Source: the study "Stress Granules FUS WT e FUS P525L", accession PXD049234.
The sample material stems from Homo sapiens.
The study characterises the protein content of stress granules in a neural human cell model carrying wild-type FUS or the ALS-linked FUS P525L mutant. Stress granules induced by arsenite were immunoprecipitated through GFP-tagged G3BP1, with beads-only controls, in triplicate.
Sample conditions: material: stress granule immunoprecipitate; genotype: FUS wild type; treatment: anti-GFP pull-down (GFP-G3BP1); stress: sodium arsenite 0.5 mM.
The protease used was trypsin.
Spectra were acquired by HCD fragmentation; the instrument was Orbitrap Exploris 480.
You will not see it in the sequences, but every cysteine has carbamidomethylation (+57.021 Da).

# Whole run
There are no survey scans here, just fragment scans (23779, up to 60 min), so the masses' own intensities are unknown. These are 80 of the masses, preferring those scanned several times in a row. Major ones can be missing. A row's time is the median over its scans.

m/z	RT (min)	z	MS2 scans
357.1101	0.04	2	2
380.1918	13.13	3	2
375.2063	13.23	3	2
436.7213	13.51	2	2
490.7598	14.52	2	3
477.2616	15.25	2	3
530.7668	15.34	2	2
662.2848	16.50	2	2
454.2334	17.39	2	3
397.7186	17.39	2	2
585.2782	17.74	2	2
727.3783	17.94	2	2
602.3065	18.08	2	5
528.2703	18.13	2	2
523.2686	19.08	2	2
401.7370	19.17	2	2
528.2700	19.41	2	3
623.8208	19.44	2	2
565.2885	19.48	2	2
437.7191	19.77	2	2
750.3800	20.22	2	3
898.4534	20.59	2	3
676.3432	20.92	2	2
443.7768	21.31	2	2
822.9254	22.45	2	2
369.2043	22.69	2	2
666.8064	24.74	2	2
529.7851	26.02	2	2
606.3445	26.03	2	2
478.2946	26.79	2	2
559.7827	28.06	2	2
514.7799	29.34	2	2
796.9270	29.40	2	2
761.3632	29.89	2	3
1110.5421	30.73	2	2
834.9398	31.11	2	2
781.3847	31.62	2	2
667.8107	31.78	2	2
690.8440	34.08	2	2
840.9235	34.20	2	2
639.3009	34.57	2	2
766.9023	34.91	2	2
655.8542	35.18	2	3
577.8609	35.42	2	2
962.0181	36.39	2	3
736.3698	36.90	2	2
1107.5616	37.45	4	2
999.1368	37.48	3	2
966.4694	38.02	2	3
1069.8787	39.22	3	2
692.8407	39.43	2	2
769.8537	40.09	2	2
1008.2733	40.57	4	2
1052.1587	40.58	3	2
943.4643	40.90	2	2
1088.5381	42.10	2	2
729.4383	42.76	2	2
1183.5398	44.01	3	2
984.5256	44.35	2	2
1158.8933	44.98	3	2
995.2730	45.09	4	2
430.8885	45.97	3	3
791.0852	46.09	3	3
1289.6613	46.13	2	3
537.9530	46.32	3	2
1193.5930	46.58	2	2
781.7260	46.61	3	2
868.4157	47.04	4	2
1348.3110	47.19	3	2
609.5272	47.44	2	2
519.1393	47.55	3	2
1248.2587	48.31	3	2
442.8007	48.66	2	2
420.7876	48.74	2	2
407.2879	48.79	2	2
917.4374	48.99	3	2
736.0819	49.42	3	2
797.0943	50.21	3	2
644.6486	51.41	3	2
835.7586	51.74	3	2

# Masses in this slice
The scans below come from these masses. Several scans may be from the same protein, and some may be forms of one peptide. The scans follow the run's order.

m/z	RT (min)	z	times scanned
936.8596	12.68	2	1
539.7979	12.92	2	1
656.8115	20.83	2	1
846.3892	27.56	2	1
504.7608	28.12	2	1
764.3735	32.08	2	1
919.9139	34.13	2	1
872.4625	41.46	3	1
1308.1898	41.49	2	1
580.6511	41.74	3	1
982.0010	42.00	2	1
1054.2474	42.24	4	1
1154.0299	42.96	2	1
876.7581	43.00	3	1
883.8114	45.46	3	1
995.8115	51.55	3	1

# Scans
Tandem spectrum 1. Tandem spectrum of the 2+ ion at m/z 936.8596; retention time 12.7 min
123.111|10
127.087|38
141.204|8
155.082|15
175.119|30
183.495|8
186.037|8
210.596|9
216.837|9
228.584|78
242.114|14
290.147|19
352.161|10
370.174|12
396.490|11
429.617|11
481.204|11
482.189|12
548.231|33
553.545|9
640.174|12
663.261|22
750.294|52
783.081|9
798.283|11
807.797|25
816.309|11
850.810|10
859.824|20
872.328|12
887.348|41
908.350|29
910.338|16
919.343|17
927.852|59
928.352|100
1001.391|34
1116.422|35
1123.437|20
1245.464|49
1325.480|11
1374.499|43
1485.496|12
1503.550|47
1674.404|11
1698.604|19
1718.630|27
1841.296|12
Proposed sequence: GPSQEEEDNHSDEEDR (confident, 99%)
Source protein: Zinc finger CCCH domain-containing protein 18 (ZC3H18, Q86VM9)
Fragment ions: 175.119 [y1] | 290.147 [y2] | 548.231 [y4] | 663.261 [y5] | 750.294 [y6] | 887.348 [y7] | 1001.391 [y8] | 1116.422 [y9] | 1245.464 [y10] | 1374.499 [y11] | 1503.550 [y12] | 816.309 [y13^2] | 1718.630 [y14] | 859.824 [y14^2] | 908.350 [y15^2] | 155.082 [b2] | 242.114 [b3] | 370.174 [b4] | 872.328 [b8] | 1123.437 [b10] | 1325.480 [b12] | 1698.604 [b15] | 807.797 [y13-NH3^2] | 352.161 [b4-H2O] | 481.204 [b5-H2O] | 482.189 [b5-NH3] | 127.087 [a2] | 927.852 [p-H2O^2] | 928.352 [p-NH3^2]

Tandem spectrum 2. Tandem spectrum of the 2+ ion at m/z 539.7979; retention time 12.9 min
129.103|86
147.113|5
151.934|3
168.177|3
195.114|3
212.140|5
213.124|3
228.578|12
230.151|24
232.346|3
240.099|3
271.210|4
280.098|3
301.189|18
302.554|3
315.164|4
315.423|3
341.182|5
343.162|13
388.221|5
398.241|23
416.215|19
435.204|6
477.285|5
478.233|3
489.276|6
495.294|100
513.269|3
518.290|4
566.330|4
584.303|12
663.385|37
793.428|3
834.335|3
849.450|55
Proposed sequence: TKGEPAPPPGK (confident, 99%)
Source protein: Zinc finger CCCH domain-containing protein 18 (ZC3H18, Q86VM9)
Fragment ions: 147.113 [y1] | 301.189 [y3] | 398.241 [y4] | 495.294 [y5] | 566.330 [y6] | 663.385 [y7] | 849.450 [y9] | 489.276 [y10^2] | 230.151 [b2] | 416.215 [b4] | 513.269 [b5] | 584.303 [b6] | 341.182 [b7^2] | 129.103 [y1-H2O] | 212.140 [b2-H2O] | 213.124 [b2-NH3] | 388.221 [a4] | 195.114 [internal PP] | 315.164 [internal KGE]

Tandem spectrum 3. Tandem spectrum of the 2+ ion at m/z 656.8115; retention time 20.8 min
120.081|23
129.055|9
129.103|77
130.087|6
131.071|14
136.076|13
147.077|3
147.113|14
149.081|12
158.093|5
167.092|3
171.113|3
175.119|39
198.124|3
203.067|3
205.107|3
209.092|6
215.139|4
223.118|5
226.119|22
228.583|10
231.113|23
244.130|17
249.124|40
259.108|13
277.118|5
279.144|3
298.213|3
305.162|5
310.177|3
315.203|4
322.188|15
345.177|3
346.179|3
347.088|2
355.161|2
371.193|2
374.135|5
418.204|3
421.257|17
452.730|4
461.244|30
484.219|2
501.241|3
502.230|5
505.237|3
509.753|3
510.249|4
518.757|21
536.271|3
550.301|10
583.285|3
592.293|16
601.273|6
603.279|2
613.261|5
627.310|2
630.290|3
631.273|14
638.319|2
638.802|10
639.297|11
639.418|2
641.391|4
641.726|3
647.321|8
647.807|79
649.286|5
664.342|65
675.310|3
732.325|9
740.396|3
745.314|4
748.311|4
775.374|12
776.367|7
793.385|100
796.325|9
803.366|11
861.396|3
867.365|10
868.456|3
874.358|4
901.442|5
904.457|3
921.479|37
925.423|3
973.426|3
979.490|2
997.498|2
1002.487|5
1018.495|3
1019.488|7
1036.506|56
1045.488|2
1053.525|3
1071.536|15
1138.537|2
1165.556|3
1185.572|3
Proposed sequence: EFDKENEVFR (confident, 99%)
Source protein: Zinc finger CCCH domain-containing protein 18 (ZC3H18, Q86VM9)
Fragment ions: 175.119 [y1] | 322.188 [y2] | 421.257 [y3] | 550.301 [y4] | 664.342 [y5] | 793.385 [y6] | 921.479 [y7] | 461.244 [y7^2] | 1036.506 [y8] | 518.757 [y8^2] | 592.293 [y9^2] | 277.118 [b2] | 649.286 [b5] | 158.093 [y1-NH3] | 305.162 [y2-NH3] | 647.321 [y5-NH3] | 775.374 [y6-H2O] | 904.457 [y7-NH3] | 452.730 [y7-NH3^2] | 1018.495 [y8-H2O] | 1019.488 [y8-NH3] | 509.753 [y8-H2O^2] | 510.249 [y8-NH3^2] | 1165.556 [y9-H2O] | 583.285 [y9-H2O^2] | 259.108 [b2-H2O] | 374.135 [b3-H2O] | 502.230 [b4-H2O] | 631.273 [b5-H2O] | 745.314 [b6-H2O] | 874.358 [b7-H2O] | 973.426 [b8-H2O] | 249.124 [a2] | 647.807 [p-H2O^2] | 244.130 [internal DK] | 120.081 [imm(F)]

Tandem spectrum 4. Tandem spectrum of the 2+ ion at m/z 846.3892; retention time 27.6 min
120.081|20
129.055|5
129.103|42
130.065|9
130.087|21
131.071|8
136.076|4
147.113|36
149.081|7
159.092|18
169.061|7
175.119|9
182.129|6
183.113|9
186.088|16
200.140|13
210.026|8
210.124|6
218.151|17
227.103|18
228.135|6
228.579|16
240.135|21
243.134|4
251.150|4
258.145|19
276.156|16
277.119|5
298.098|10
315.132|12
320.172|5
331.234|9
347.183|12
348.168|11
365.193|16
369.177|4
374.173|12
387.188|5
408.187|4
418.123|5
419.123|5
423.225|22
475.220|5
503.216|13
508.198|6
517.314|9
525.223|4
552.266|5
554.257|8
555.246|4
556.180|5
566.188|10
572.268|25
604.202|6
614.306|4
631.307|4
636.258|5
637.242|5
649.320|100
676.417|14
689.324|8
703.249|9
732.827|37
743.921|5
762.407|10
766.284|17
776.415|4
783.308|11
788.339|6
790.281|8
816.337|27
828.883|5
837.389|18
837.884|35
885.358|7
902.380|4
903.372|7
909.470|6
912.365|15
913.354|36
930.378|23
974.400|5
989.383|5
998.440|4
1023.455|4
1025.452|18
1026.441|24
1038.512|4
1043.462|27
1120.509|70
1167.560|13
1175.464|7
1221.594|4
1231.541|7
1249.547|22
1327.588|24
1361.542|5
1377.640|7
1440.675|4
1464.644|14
Proposed sequence: QVHCEEFIPEFEK (confident, 99%)
Source protein: Tubulin--tyrosine ligase-like protein 12 (TTLL12, Q14166)
Fragment ions: 147.113 [y1] | 276.156 [y2] | 423.225 [y3] | 552.266 [y4] | 649.320 [y5] | 762.407 [y6] | 909.470 [y7] | 1038.512 [y8] | 1167.560 [y9] | 1327.588 [y10] | 1464.644 [y11] | 732.827 [y11^2] | 228.135 [b2] | 365.193 [b3] | 525.223 [b4] | 783.308 [b6] | 930.378 [b7] | 1043.462 [b8] | 129.103 [y1-H2O] | 130.087 [y1-NH3] | 258.145 [y2-H2O] | 631.307 [y5-H2O] | 210.124 [b2-H2O] | 347.183 [b3-H2O] | 348.168 [b3-NH3] | 508.198 [b4-NH3] | 636.258 [b5-H2O] | 637.242 [b5-NH3] | 766.284 [b6-NH3] | 912.365 [b7-H2O] | 913.354 [b7-NH3] | 1025.452 [b8-H2O] | 1026.441 [b8-NH3] | 200.140 [a2] | 902.380 [a7] | 837.389 [p-H2O^2] | 837.884 [p-NH3^2] | 227.103 [internal PE] | 277.119 [internal EF] | 298.098 [internal HC] | 374.173 [internal PEF] | 419.123 [internal CEE] | 503.216 [internal PEFE] | 556.180 [internal HCEE] | 566.188 [internal CEEF] | 120.081 [imm(F)]

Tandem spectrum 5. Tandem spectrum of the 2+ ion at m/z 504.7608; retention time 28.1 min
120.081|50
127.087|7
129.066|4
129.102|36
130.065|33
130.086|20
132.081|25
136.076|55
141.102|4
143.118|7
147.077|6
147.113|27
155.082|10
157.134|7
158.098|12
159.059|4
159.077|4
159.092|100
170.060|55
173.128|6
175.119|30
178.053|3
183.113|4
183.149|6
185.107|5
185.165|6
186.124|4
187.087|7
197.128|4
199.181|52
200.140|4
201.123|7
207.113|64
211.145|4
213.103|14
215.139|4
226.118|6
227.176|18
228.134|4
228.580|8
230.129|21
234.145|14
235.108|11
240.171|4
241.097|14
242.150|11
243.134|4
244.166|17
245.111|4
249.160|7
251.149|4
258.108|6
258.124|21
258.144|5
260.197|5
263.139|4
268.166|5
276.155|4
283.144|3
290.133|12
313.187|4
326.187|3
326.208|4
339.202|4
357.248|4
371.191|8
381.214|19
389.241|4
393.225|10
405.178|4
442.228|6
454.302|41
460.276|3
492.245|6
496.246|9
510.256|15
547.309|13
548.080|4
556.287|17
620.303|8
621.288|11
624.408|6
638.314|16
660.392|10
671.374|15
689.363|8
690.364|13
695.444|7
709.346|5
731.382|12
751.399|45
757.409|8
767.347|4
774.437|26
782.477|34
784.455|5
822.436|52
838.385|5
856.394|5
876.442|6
Proposed sequence: WALQEFSK (confident, 99%)
Source protein: HAUS augmin-like complex subunit 4 (HAUS4, Q9H6D7)
Fragment ions: 147.113 [y1] | 234.145 [y2] | 381.214 [y3] | 510.256 [y4] | 638.314 [y5] | 751.399 [y6] | 822.436 [y7] | 258.124 [b2] | 129.102 [y1-H2O] | 130.086 [y1-NH3] | 492.245 [y4-H2O] | 620.303 [y5-H2O] | 621.288 [y5-NH3] | 230.129 [a2] | 496.246 [p-NH3^2] | 313.187 [internal ALQ] | 371.191 [internal LQE] | 405.178 [internal QEF] | 442.228 [internal ALQE] | 120.081 [imm(F)] | 159.092 [imm(W)]

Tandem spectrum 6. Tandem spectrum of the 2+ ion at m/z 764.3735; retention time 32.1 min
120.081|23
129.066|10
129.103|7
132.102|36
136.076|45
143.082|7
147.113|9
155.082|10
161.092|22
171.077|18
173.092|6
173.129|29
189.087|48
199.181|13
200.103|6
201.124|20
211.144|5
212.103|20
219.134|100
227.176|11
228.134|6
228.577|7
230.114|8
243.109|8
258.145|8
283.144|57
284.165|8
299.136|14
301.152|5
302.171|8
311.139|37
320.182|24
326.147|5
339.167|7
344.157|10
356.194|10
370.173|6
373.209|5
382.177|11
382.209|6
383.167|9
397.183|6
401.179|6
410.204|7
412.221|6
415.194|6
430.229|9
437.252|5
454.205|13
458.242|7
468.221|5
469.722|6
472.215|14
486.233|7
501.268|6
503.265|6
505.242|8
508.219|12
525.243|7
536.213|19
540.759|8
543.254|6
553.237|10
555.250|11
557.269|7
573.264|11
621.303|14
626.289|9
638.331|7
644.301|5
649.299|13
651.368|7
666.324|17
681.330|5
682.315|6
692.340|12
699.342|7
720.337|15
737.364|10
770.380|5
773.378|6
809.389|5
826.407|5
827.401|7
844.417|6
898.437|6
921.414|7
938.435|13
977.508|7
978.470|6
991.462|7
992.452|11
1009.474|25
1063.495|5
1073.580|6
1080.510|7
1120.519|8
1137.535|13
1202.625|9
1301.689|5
Proposed sequence: YFAGNLASGGAAGATSL (confident, 99%)
Source protein: ADP/ATP translocase 2 (SLC25A5, P05141) (or a close relative)
Fragment ions: 132.102 [y1] | 219.134 [y2] | 320.182 [y3] | 311.139 [b2] | 382.177 [b3] | 553.237 [b5] | 666.324 [b6] | 737.364 [b7] | 938.435 [b10] | 1009.474 [b11] | 1080.510 [b12] | 1137.535 [b13] | 201.124 [y2-H2O] | 302.171 [y3-H2O] | 373.209 [y4-H2O] | 430.229 [y5-H2O] | 501.268 [y6-H2O] | 773.378 [y10-H2O] | 844.417 [y11-H2O] | 536.213 [b5-NH3] | 649.299 [b6-NH3] | 720.337 [b7-NH3] | 921.414 [b10-NH3] | 991.462 [b11-H2O] | 992.452 [b11-NH3] | 1063.495 [b12-NH3] | 283.144 [a2] | 525.243 [a5] | 638.331 [a6] | 129.066 [internal AG] | 143.082 [internal AA] | 155.082 [internal AT-H2O] | 161.092 [internal TS-CO] | 171.077 [internal TS-H2O] | 173.092 [internal AT] | 189.087 [internal TS] | 200.103 [internal GAA] | 212.103 [internal GAT-H2O] | 228.134 [internal NL] | 230.114 [internal GAT] | 243.109 [internal AGN] | 301.152 [internal AGAT] | 356.194 [internal AGNL] | 120.081 [imm(F)] | 136.076 [imm(Y)]

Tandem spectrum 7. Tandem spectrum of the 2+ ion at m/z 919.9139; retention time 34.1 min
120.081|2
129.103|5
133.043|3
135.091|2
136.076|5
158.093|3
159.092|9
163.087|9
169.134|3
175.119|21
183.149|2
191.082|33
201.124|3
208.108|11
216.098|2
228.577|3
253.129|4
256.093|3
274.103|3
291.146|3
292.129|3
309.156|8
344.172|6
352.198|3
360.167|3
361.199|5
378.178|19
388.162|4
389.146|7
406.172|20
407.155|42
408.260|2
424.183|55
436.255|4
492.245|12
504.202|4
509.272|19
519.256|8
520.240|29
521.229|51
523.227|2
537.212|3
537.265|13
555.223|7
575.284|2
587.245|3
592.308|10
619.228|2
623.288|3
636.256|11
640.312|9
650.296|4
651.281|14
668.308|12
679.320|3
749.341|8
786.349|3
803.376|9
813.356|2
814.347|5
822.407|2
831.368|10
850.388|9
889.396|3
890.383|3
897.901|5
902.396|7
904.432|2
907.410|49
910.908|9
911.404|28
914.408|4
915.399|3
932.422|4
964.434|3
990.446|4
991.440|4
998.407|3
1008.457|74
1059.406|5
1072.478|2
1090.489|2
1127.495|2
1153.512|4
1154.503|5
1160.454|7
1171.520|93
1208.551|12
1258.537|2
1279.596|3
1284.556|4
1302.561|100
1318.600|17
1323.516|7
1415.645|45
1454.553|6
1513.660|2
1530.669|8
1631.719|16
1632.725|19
Proposed sequence: no confident match

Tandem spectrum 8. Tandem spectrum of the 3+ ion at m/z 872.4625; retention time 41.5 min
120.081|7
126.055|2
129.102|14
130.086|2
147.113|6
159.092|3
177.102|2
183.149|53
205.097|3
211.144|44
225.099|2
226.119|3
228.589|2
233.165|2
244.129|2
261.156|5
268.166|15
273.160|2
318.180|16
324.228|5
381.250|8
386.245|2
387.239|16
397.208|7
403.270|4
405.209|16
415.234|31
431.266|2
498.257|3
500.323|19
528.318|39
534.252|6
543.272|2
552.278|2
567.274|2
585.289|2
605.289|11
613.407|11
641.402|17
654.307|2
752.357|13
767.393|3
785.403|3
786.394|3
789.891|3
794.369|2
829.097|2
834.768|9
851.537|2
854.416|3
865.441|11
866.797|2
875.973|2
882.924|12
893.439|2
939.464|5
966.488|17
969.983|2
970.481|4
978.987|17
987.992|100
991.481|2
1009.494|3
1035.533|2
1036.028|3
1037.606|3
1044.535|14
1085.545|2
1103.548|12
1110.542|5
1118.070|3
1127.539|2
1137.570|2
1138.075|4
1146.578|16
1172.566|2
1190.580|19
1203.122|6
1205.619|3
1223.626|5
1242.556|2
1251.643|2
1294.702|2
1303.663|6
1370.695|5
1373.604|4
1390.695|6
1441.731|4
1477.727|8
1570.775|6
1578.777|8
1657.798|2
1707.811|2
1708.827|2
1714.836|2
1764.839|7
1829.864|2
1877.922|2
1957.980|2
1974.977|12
Proposed sequence: IPIGFIPLGETSSLSHTLFAESGNK (confident, 99%)
Source protein: Acylglycerol kinase, mitochondrial (AGK, Q53H12)
Fragment ions: 147.113 [y1] | 261.156 [y2] | 318.180 [y3] | 405.209 [y4] | 534.252 [y5] | 605.289 [y6] | 752.357 [y7] | 865.441 [y8] | 966.488 [y9] | 1103.548 [y10] | 552.278 [y10^2] | 1190.580 [y11] | 1303.663 [y12] | 1390.695 [y13] | 1477.727 [y14] | 1578.777 [y15] | 789.891 [y15^2] | 1707.811 [y16] | 854.416 [y16^2] | 1764.839 [y17] | 882.924 [y17^2] | 1877.922 [y18] | 939.464 [y18^2] | 1974.977 [y19] | 987.992 [y19^2] | 1044.535 [y20^2] | 1118.070 [y21^2] | 1146.578 [y22^2] | 1203.122 [y23^2] | 1251.643 [y24^2] | 834.768 [y24^3] | 211.144 [b2] | 324.228 [b3] | 381.250 [b4] | 528.318 [b5] | 641.402 [b6] | 851.537 [b8] | 1037.606 [b10] | 875.973 [b17^2] | 129.102 [y1-H2O] | 130.086 [y1-NH3] | 244.129 [y2-NH3] | 1085.545 [y10-H2O] | 543.272 [y10-H2O^2] | 1172.566 [y11-H2O] | 978.987 [y19-H2O^2] | 1035.533 [y20-H2O^2] | 1036.028 [y20-NH3^2] | 1137.570 [y22-H2O^2] | 1138.075 [y22-NH3^2] | 1294.702 [b13-H2O] | 183.149 [a2] | 500.323 [a5] | 613.407 [a6] | 177.102 [internal GF-CO] | 205.097 [internal GF] | 225.099 [internal SH] | 268.166 [internal PIG] | 397.208 [internal PLGE] | 415.234 [internal PIGF] | 431.266 [internal IGFI] | 498.257 [internal PLGET] | 585.289 [internal PLGETS] | 120.081 [imm(F)] | 1708.827 [y16 isotope]

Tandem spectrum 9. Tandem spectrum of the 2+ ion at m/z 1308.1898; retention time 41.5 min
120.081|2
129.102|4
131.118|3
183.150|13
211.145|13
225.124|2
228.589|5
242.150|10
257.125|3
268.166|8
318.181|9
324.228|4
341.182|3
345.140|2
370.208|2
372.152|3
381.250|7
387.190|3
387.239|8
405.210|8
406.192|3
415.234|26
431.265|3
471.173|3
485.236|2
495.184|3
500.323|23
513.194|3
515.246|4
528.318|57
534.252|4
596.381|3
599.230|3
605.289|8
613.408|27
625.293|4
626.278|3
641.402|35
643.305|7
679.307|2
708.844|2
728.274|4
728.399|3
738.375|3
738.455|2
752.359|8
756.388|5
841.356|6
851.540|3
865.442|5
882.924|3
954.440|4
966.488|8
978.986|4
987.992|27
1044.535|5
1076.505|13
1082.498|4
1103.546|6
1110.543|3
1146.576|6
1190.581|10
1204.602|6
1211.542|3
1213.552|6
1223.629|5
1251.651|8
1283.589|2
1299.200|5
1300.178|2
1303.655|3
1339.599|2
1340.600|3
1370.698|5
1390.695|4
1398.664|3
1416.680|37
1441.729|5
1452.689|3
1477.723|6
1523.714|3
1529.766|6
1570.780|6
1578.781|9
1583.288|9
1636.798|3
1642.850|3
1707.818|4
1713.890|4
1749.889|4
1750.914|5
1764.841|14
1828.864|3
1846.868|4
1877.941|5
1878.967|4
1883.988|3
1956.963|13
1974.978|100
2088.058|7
Same neutral mass as scan 8, in a different charge state and at about the same time. The peaks in common include that scan's y17, y17^2, y18, y19, y19^2, y20^2, y22^2 and y24^2.
Proposed sequence: IPIGFIPLGETSSLSHTLFAESGNK (confident, 99%)
Source protein: Acylglycerol kinase, mitochondrial (AGK, Q53H12)
Fragment ions: 318.181 [y3] | 405.210 [y4] | 534.252 [y5] | 605.289 [y6] | 752.359 [y7] | 865.442 [y8] | 966.488 [y9] | 1103.546 [y10] | 1190.581 [y11] | 1303.655 [y12] | 1390.695 [y13] | 1477.723 [y14] | 1578.781 [y15] | 1707.818 [y16] | 1764.841 [y17] | 882.924 [y17^2] | 1877.941 [y18] | 1974.978 [y19] | 987.992 [y19^2] | 2088.058 [y20] | 1044.535 [y20^2] | 1146.576 [y22^2] | 1251.651 [y24^2] | 211.145 [b2] | 324.228 [b3] | 381.250 [b4] | 528.318 [b5] | 641.402 [b6] | 738.455 [b7] | 851.540 [b8] | 129.102 [y1-H2O] | 1956.963 [y19-H2O] | 978.986 [y19-H2O^2] | 183.150 [a2] | 500.323 [a5] | 613.408 [a6] | 268.166 [internal PIG] | 345.140 [internal AESG] | 415.234 [internal PIGF] | 431.265 [internal IGFI] | 120.081 [imm(F)]
Further peaks fit a co-eluting peptide: IQQDTGIPEEDQELLQEAGLALIPDKPATQCISDGK (3+, m/z 1307.66): 242.150 [b2] | 370.208 [b3] | 406.192 [y4] | 485.236 [b4] | 643.305 [b6] | 679.307 [y6] | 756.388 [b7] | 1076.505 [y10] | 1204.602 [y11] | 1416.680 [y13] | 1529.766 [y14] | 1642.850 [y15] | 1713.890 [y16] | 1883.988 [y18]

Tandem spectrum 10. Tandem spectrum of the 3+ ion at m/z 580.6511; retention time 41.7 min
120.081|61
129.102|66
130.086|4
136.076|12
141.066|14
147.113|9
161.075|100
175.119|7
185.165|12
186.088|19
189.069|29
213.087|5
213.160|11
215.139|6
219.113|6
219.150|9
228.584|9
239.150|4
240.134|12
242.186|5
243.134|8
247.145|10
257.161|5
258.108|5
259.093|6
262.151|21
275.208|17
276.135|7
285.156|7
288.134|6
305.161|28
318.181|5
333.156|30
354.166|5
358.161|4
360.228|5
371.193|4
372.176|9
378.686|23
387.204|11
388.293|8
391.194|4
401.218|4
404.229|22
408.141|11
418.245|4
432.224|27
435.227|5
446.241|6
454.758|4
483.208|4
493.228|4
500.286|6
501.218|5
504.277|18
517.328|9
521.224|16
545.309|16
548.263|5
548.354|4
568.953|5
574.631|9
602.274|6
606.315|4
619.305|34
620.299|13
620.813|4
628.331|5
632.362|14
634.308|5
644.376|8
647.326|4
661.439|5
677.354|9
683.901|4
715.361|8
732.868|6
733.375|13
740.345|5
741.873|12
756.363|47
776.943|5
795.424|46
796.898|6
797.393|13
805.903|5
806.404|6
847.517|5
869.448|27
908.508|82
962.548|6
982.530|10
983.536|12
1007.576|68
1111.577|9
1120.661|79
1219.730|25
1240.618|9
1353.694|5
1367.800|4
Proposed sequence: GMGGAFVLVLYDEIKK (tentative, 50%); or GMGGAFVLVLYDELKK (tentative, 50%)
The sequence fits with Ile and with Leu.
Source protein: ADP/ATP translocase 2 (SLC25A5, P05141) (or a close relative)
Fragment ions for the leading candidate: 147.113 [y1] | 275.208 [y2] | 388.293 [y3] | 632.362 [y5] | 795.424 [y6] | 908.508 [y7] | 454.758 [y7^2] | 1007.576 [y8] | 1120.661 [y9] | 1219.730 [y10] | 683.901 [y11^2] | 189.069 [b2] | 521.224 [b6] | 733.375 [b8] | 129.102 [y1-H2O] | 130.086 [y1-NH3] | 446.241 [y7-NH3^2] | 602.274 [b7-H2O] | 715.361 [b8-H2O] | 161.075 [a2] | 185.165 [internal VL-CO] | 186.088 [internal GGA] | 213.160 [internal VL] | 215.139 [internal EI-CO] | 219.113 [internal AF] | 219.150 [internal FV-CO] | 242.186 [internal IK] | 243.134 [internal EI] | 247.145 [internal FV] | 276.135 [internal GAF] | 318.181 [internal AFV] | 333.156 [internal GGAF] | 358.161 [internal DEI] | 360.228 [internal FVL] | 408.141 [internal YDE] | 120.081 [imm(F)] | 136.076 [imm(Y)]
Further peaks fit a co-eluting peptide: KQELEEILHDLESR (3+, m/z 580.30): 175.119 [y1] | 257.161 [b2] | 262.151 [y2] | 391.194 [y3] | 504.277 [y4] | 619.305 [y5] | 628.331 [b5] | 756.363 [y6] | 869.448 [y7] | 982.530 [y8] | 983.536 [b8] | 1111.577 [y9] | 1240.618 [y10] | 1353.694 [y11]

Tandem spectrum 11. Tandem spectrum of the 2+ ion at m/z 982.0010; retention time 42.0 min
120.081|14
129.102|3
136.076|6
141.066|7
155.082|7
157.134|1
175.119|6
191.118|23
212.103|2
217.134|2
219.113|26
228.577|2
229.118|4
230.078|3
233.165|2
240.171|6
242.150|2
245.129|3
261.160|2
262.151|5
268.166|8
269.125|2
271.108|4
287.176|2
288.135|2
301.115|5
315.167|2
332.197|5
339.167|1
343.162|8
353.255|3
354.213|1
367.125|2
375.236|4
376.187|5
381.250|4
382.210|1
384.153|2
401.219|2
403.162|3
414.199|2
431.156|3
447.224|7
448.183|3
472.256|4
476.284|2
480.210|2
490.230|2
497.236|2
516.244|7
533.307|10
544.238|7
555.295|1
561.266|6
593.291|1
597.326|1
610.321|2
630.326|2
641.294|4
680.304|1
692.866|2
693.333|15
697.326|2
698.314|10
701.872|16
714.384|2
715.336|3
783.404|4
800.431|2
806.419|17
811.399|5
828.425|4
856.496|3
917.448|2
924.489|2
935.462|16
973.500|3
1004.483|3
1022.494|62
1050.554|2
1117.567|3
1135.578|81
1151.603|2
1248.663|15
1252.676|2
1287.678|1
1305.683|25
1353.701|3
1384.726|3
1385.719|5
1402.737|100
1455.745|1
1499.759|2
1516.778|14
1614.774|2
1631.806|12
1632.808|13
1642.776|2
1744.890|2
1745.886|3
Proposed sequence: AFLDNPGILSELCGTLSR (confident, 99%)
Source protein: Armadillo repeat-containing protein 6 (ARMC6, Q6NXE6)
Fragment ions: 175.119 [y1] | 262.151 [y2] | 375.236 [y3] | 476.284 [y4] | 533.307 [y5] | 693.333 [y6] | 806.419 [y7] | 935.462 [y8] | 1022.494 [y9] | 1135.578 [y10] | 1248.663 [y11] | 1305.683 [y12] | 1402.737 [y13] | 701.872 [y13^2] | 1516.778 [y14] | 1631.806 [y15] | 1744.890 [y16] | 219.113 [b2] | 332.197 [b3] | 447.224 [b4] | 561.266 [b5] | 715.336 [b7] | 828.425 [b8] | 917.448 [y8-H2O] | 1004.483 [y9-H2O] | 1117.567 [y10-H2O] | 1287.678 [y12-H2O] | 1384.726 [y13-H2O] | 1385.719 [y13-NH3] | 692.866 [y13-H2O^2] | 1499.759 [y14-NH3] | 1614.774 [y15-NH3] | 544.238 [b5-NH3] | 641.294 [b6-NH3] | 697.326 [b7-H2O] | 698.314 [b7-NH3] | 811.399 [b8-NH3] | 924.489 [b9-NH3] | 191.118 [a2] | 800.431 [a8] | 155.082 [internal PG] | 212.103 [internal NP] | 229.118 [internal LD] | 230.078 [internal DN] | 233.165 [internal FL-CO] | 261.160 [internal FL] | 268.166 [internal PGI] | 269.125 [internal NPG] | 343.162 [internal LDN] | 376.187 [internal FLD] | 381.250 [internal PGIL] | 382.210 [internal NPGI] | 384.153 [internal DNPG] | 403.162 [internal ELC] | 490.230 [internal FLDN] | 597.326 [internal PGILSE] | 120.081 [imm(F)] | 1632.808 [y15 isotope] | 1745.886 [y16 isotope]
Further peaks fit a co-eluting peptide: FAGGDYTTTIEAFISASGR (2+, m/z 982.47): 448.183 [b5] | 1050.554 [y10] | 1151.603 [y11] | 1353.701 [y13]

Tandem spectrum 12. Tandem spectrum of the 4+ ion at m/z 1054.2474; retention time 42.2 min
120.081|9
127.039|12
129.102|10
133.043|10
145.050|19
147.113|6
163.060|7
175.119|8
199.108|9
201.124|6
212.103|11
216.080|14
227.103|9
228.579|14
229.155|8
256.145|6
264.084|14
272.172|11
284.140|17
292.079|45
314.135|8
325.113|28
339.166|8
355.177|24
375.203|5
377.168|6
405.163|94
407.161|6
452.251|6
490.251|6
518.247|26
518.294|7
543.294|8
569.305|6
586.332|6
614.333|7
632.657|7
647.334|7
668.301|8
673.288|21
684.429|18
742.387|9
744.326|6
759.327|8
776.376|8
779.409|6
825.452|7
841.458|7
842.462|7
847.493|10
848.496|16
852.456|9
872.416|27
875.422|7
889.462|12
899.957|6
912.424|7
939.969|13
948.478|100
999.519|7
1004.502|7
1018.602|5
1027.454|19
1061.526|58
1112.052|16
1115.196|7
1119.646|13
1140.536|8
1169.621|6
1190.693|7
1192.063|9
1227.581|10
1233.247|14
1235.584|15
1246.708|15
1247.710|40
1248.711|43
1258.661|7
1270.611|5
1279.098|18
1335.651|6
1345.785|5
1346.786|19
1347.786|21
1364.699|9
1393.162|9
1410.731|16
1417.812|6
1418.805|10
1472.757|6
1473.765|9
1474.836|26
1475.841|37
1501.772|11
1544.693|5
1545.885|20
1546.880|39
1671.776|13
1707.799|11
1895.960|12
Proposed sequence: CMLLPWAPTDMLDLSSCTPEPPAEHYQAILEENKEK (confident, 99%)
Source protein: Tubulin--tyrosine ligase-like protein 12 (TTLL12, Q14166)
Fragment ions: 147.113 [y1] | 518.294 [y4] | 647.334 [y5] | 776.376 [y6] | 889.462 [y7] | 1364.699 [y11] | 1501.772 [y12] | 899.957 [y15^2] | 1895.960 [y16] | 948.478 [y16^2] | 632.657 [y16^3] | 1061.526 [y18^2] | 1112.052 [y19^2] | 1192.063 [y20^2] | 1235.584 [y21^2] | 1279.098 [y22^2] | 1335.651 [y23^2] | 1393.162 [y24^2] | 1671.776 [y29^2] | 1270.611 [y33^3] | 292.079 [b2] | 405.163 [b3] | 518.247 [b4] | 872.416 [b7] | 1544.693 [b13] | 129.102 [y1-H2O] | 742.387 [y12-H2O^2] | 939.969 [y16-NH3^2] | 133.043 [a1] | 264.084 [a2] | 377.168 [a3] | 490.251 [a4] | 199.108 [internal PT] | 201.124 [internal LS] | 227.103 [internal PE] | 256.145 [internal PW-CO] | 284.140 [internal PW] | 314.135 [internal PTD] | 355.177 [internal PWA] | 668.301 [internal PWAPTD] | 673.288 [internal PTDMLD]

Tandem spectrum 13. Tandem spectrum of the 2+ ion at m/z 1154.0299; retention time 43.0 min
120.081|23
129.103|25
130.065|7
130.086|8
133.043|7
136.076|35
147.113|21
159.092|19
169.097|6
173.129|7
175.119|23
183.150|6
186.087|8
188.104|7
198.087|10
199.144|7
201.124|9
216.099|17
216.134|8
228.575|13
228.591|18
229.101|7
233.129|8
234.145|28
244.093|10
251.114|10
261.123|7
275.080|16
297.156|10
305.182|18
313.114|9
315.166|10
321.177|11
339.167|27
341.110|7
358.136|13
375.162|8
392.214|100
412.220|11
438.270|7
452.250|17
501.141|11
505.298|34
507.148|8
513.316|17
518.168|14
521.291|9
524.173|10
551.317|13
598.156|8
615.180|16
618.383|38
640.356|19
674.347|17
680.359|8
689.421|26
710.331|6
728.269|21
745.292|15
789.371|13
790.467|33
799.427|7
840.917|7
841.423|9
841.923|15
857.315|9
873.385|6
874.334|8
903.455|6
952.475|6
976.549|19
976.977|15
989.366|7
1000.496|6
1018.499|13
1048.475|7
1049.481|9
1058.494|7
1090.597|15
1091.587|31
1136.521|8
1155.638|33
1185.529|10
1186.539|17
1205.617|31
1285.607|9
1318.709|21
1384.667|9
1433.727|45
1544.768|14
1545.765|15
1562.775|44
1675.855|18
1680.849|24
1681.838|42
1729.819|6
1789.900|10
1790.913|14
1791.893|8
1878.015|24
Proposed sequence: N[+0.9840]GANCNLEDLDNWTALISASK (fairly confident, 90%)
Source protein: Kinase D-interacting substrate of 220 kDa (KIDINS220, Q9ULH0)
Fragment ions: 147.113 [y1] | 234.145 [y2] | 305.182 [y3] | 392.214 [y4] | 505.298 [y5] | 618.383 [y6] | 689.421 [y7] | 790.467 [y8] | 976.549 [y9] | 1090.597 [y10] | 1205.617 [y11] | 1318.709 [y12] | 1433.727 [y13] | 1562.775 [y14] | 1675.855 [y15] | 1789.900 [y16] | 244.093 [b3] | 358.136 [b4] | 518.168 [b5] | 745.292 [b7] | 874.334 [b8] | 989.366 [b9] | 129.103 [y1-H2O] | 130.086 [y1-NH3] | 216.134 [y2-H2O] | 1544.768 [y14-H2O] | 341.110 [b4-NH3] | 501.141 [b5-NH3] | 615.180 [b6-NH3] | 728.269 [b7-NH3] | 857.315 [b8-NH3] | 216.099 [a3] | 173.129 [internal IS-CO] | 186.087 [internal AN] | 201.124 [internal IS] | 275.080 [internal NC] | 133.043 [imm(C(cam))] | 159.092 [imm(W)] | 1545.765 [y14-H2O isotope] | 1790.913 [y16 isotope]

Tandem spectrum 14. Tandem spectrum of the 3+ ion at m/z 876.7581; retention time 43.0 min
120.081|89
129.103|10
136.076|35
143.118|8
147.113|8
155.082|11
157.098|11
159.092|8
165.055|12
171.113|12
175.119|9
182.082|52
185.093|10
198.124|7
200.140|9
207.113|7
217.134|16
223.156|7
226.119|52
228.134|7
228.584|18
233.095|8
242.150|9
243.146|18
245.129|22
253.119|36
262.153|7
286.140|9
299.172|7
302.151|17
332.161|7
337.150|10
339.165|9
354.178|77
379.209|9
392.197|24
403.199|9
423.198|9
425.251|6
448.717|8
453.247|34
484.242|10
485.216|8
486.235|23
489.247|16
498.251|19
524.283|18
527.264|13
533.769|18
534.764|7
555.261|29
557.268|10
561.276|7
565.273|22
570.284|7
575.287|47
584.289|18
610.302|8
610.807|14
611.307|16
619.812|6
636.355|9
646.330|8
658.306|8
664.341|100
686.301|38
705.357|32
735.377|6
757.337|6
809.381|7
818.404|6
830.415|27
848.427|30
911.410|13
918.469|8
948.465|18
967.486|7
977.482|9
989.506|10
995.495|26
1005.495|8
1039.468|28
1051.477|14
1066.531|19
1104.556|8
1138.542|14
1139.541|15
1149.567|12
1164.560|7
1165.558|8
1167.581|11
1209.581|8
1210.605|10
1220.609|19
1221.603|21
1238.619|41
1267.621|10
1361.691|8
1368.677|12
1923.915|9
Proposed sequence: IQHADVPSFATAPFFYMPQQVAY (confident, 99%)
Source protein: Tubulin--tyrosine ligase-like protein 12 (TTLL12, Q14166)
Fragment ions: 182.082 [y1] | 253.119 [y2] | 705.357 [y6] | 242.150 [b2] | 379.209 [b3] | 565.273 [b5] | 664.341 [b6] | 848.427 [b8] | 995.495 [b9] | 498.251 [b9^2] | 1066.531 [b10] | 533.769 [b10^2] | 1167.581 [b11] | 584.289 [b11^2] | 1238.619 [b12] | 619.812 [b12^2] | 1923.915 [b17] | 646.330 [b6-H2O] | 830.415 [b8-H2O] | 977.482 [b9-H2O] | 489.247 [b9-H2O^2] | 1149.567 [b11-H2O] | 575.287 [b11-H2O^2] | 1220.609 [b12-H2O] | 610.807 [b12-H2O^2] | 143.118 [internal VA-CO] | 157.098 [internal PS-CO] | 171.113 [internal VA] | 185.093 [internal PS] | 198.124 [internal PQ-CO] | 200.140 [internal QV-CO] | 217.134 [internal PF-CO] | 226.119 [internal PQ] | 228.134 [internal QV] | 245.129 [internal PF] | 286.140 [internal ADV] | 299.172 [internal QVA] | 332.161 [internal PSF] | 354.178 [internal PQQ] | 392.197 [internal PFF] | 403.199 [internal PSFA] | 423.198 [internal HADV] | 453.247 [internal PQQV] | 485.216 [internal MPQQ] | 524.283 [internal PQQVA] | 555.261 [internal PFFY] | 686.301 [internal PFFYM] | 120.081 [imm(F)] | 136.076 [imm(Y)] | 611.307 [b12-H2O^2 isotope] | 1221.603 [b12-H2O isotope]

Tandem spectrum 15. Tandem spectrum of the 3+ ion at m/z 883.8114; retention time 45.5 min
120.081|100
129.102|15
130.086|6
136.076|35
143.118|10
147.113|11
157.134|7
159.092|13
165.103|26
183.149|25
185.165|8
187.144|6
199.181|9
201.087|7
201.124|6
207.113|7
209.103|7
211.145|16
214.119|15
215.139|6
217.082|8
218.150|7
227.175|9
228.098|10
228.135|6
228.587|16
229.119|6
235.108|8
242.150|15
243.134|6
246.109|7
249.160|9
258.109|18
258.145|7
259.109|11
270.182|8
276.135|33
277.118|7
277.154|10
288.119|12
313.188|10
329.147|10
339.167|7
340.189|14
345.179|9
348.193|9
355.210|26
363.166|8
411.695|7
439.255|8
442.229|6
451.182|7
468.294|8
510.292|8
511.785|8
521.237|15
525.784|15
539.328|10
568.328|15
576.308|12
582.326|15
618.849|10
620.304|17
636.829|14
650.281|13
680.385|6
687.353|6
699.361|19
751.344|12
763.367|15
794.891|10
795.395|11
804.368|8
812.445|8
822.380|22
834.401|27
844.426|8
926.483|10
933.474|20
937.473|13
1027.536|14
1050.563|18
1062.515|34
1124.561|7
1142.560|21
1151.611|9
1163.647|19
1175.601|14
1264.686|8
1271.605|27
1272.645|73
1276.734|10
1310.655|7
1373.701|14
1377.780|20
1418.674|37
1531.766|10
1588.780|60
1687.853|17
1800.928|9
Proposed sequence: VNVTHKEEIILTPIEVAIEDMQK (confident, 99%)
Source protein: Dedicator of cytokinesis protein 7 (DOCK7, Q96N67)
Fragment ions: 147.113 [y1] | 521.237 [y4] | 650.281 [y5] | 763.367 [y6] | 834.401 [y7] | 933.474 [y8] | 1062.515 [y9] | 1175.601 [y10] | 1272.645 [y11] | 636.829 [y11^2] | 1373.701 [y12] | 687.353 [y12^2] | 214.119 [b2] | 313.188 [b3] | 937.473 [b8] | 1050.563 [b9] | 525.784 [b9^2] | 1163.647 [b10] | 582.326 [b10^2] | 1276.734 [b11] | 1377.780 [b12] | 129.102 [y1-H2O] | 130.086 [y1-NH3] | 258.145 [y2-NH3] | 680.385 [b12-H2O^2] | 340.189 [internal PIE] | 439.255 [internal PIEV] | 510.292 [internal PIEVA]
Further peaks fit a co-eluting peptide: FQSSAVM[+15.9949]ALQEASEAYLVGLFEDTNLCAIHAK (4+, m/z 883.18): 218.150 [y2] | 276.135 [b2] | 355.210 [y3] | 363.166 [b3] | 468.294 [y4] | 539.328 [y5] | 620.304 [b6] | 699.361 [y6] | 812.445 [y7] | 1027.536 [y9] | 1142.560 [y10] | 1271.605 [y11] | 1418.674 [y12] | 1531.766 [y13] | 1588.780 [y14] | 1687.853 [y15] | 1800.928 [y16]

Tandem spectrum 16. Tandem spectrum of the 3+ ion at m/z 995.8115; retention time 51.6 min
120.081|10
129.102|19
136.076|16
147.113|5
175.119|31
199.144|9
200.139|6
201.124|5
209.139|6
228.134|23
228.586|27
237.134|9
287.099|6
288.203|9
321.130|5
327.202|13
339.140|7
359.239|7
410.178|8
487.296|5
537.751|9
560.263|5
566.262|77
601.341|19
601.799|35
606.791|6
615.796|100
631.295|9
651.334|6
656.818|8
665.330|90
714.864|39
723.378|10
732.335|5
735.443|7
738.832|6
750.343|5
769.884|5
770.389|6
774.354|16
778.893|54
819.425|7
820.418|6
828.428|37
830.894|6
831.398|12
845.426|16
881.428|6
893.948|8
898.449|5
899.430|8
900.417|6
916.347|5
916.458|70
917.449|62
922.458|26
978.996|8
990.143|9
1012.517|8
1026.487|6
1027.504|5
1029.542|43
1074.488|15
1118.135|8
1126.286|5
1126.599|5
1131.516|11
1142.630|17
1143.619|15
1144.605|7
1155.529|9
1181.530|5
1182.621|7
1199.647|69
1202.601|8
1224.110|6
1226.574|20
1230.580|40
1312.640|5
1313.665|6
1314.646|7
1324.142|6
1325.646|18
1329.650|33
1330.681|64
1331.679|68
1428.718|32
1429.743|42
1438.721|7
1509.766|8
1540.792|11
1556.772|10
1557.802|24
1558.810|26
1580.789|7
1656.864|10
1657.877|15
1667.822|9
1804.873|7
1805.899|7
Proposed sequence: SNHAEAAQCLVHSAALVAEYLSMLEDR (fairly confident, 90%)
Source protein: Dedicator of cytokinesis protein 7 (DOCK7, Q96N67)
Fragment ions: 175.119 [y1] | 750.343 [y6] | 1026.487 [y8] | 1155.529 [y9] | 1226.574 [y10] | 1325.646 [y11] | 1438.721 [y12] | 1509.766 [y13] | 1580.789 [y14] | 1667.822 [y15] | 1804.873 [y16] | 1224.110 [y22^2] | 1324.142 [y24^2] | 339.140 [b3] | 410.178 [b4] | 1181.530 [b11] | 738.832 [b14^2] | 774.354 [b15^2] | 830.894 [b16^2] | 732.335 [y6-H2O] | 845.426 [y7-H2O] | 893.948 [y16-H2O^2] | 321.130 [b3-H2O] | 990.143 [p-NH3^3] | 136.076 [imm(Y)]

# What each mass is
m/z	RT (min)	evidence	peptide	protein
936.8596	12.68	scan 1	GPSQEEEDNHSDEEDR	ZC3H18
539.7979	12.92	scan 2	TKGEPAPPPGK	ZC3H18
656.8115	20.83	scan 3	EFDKENEVFR	ZC3H18
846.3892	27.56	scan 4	QVHCEEFIPEFEK	TTLL12
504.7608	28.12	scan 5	WALQEFSK	HAUS4
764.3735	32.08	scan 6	YFAGNLASGGAAGATSL	SLC25A5 (or a close relative)
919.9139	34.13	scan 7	not assigned	-
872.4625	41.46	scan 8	IPIGFIPLGETSSLSHTLFAESGNK	AGK
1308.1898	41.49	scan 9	IPIGFIPLGETSSLSHTLFAESGNK	AGK
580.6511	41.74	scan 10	GMGGAFVLVLYDEIKK (I or L uncertain)	SLC25A5 (or a close relative)
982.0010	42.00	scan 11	AFLDNPGILSELCGTLSR	ARMC6
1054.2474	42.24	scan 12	CMLLPWAPTDMLDLSSCTPEPPAEHYQAILEENKEK	TTLL12
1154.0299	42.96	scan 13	N[+0.9840]GANCNLEDLDNWTALISASK	KIDINS220
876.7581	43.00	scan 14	IQHADVPSFATAPFFYMPQQVAY	TTLL12
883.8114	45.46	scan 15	VNVTHKEEIILTPIEVAIEDMQK	DOCK7
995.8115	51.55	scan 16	SNHAEAAQCLVHSAALVAEYLSMLEDR	DOCK7

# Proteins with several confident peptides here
- Scans 1, 2 and 3: 3 peptides of Zinc finger CCCH domain-containing protein 18 (ZC3H18, Q86VM9). These scans cover residues 57-72, 340-349 and 621-631 of its 953 residues.
- Scans 4, 12 and 14: 3 peptides of Tubulin--tyrosine ligase-like protein 12 (TTLL12, Q14166). These scans cover residues 201-223, 254-289 and 525-537 of its 644 residues.
- Scans 6 and 10: 2 peptides of ADP/ATP translocase 2 (SLC25A5, P05141). These scans cover residues 112-128 and 281-296 of its 298 residues. Each could also come from a close relative.
- Scans 15 and 16: 2 peptides of Dedicator of cytokinesis protein 7 (DOCK7, Q96N67). These scans cover residues 1702-1728 and 1980-2002 of its 2140 residues.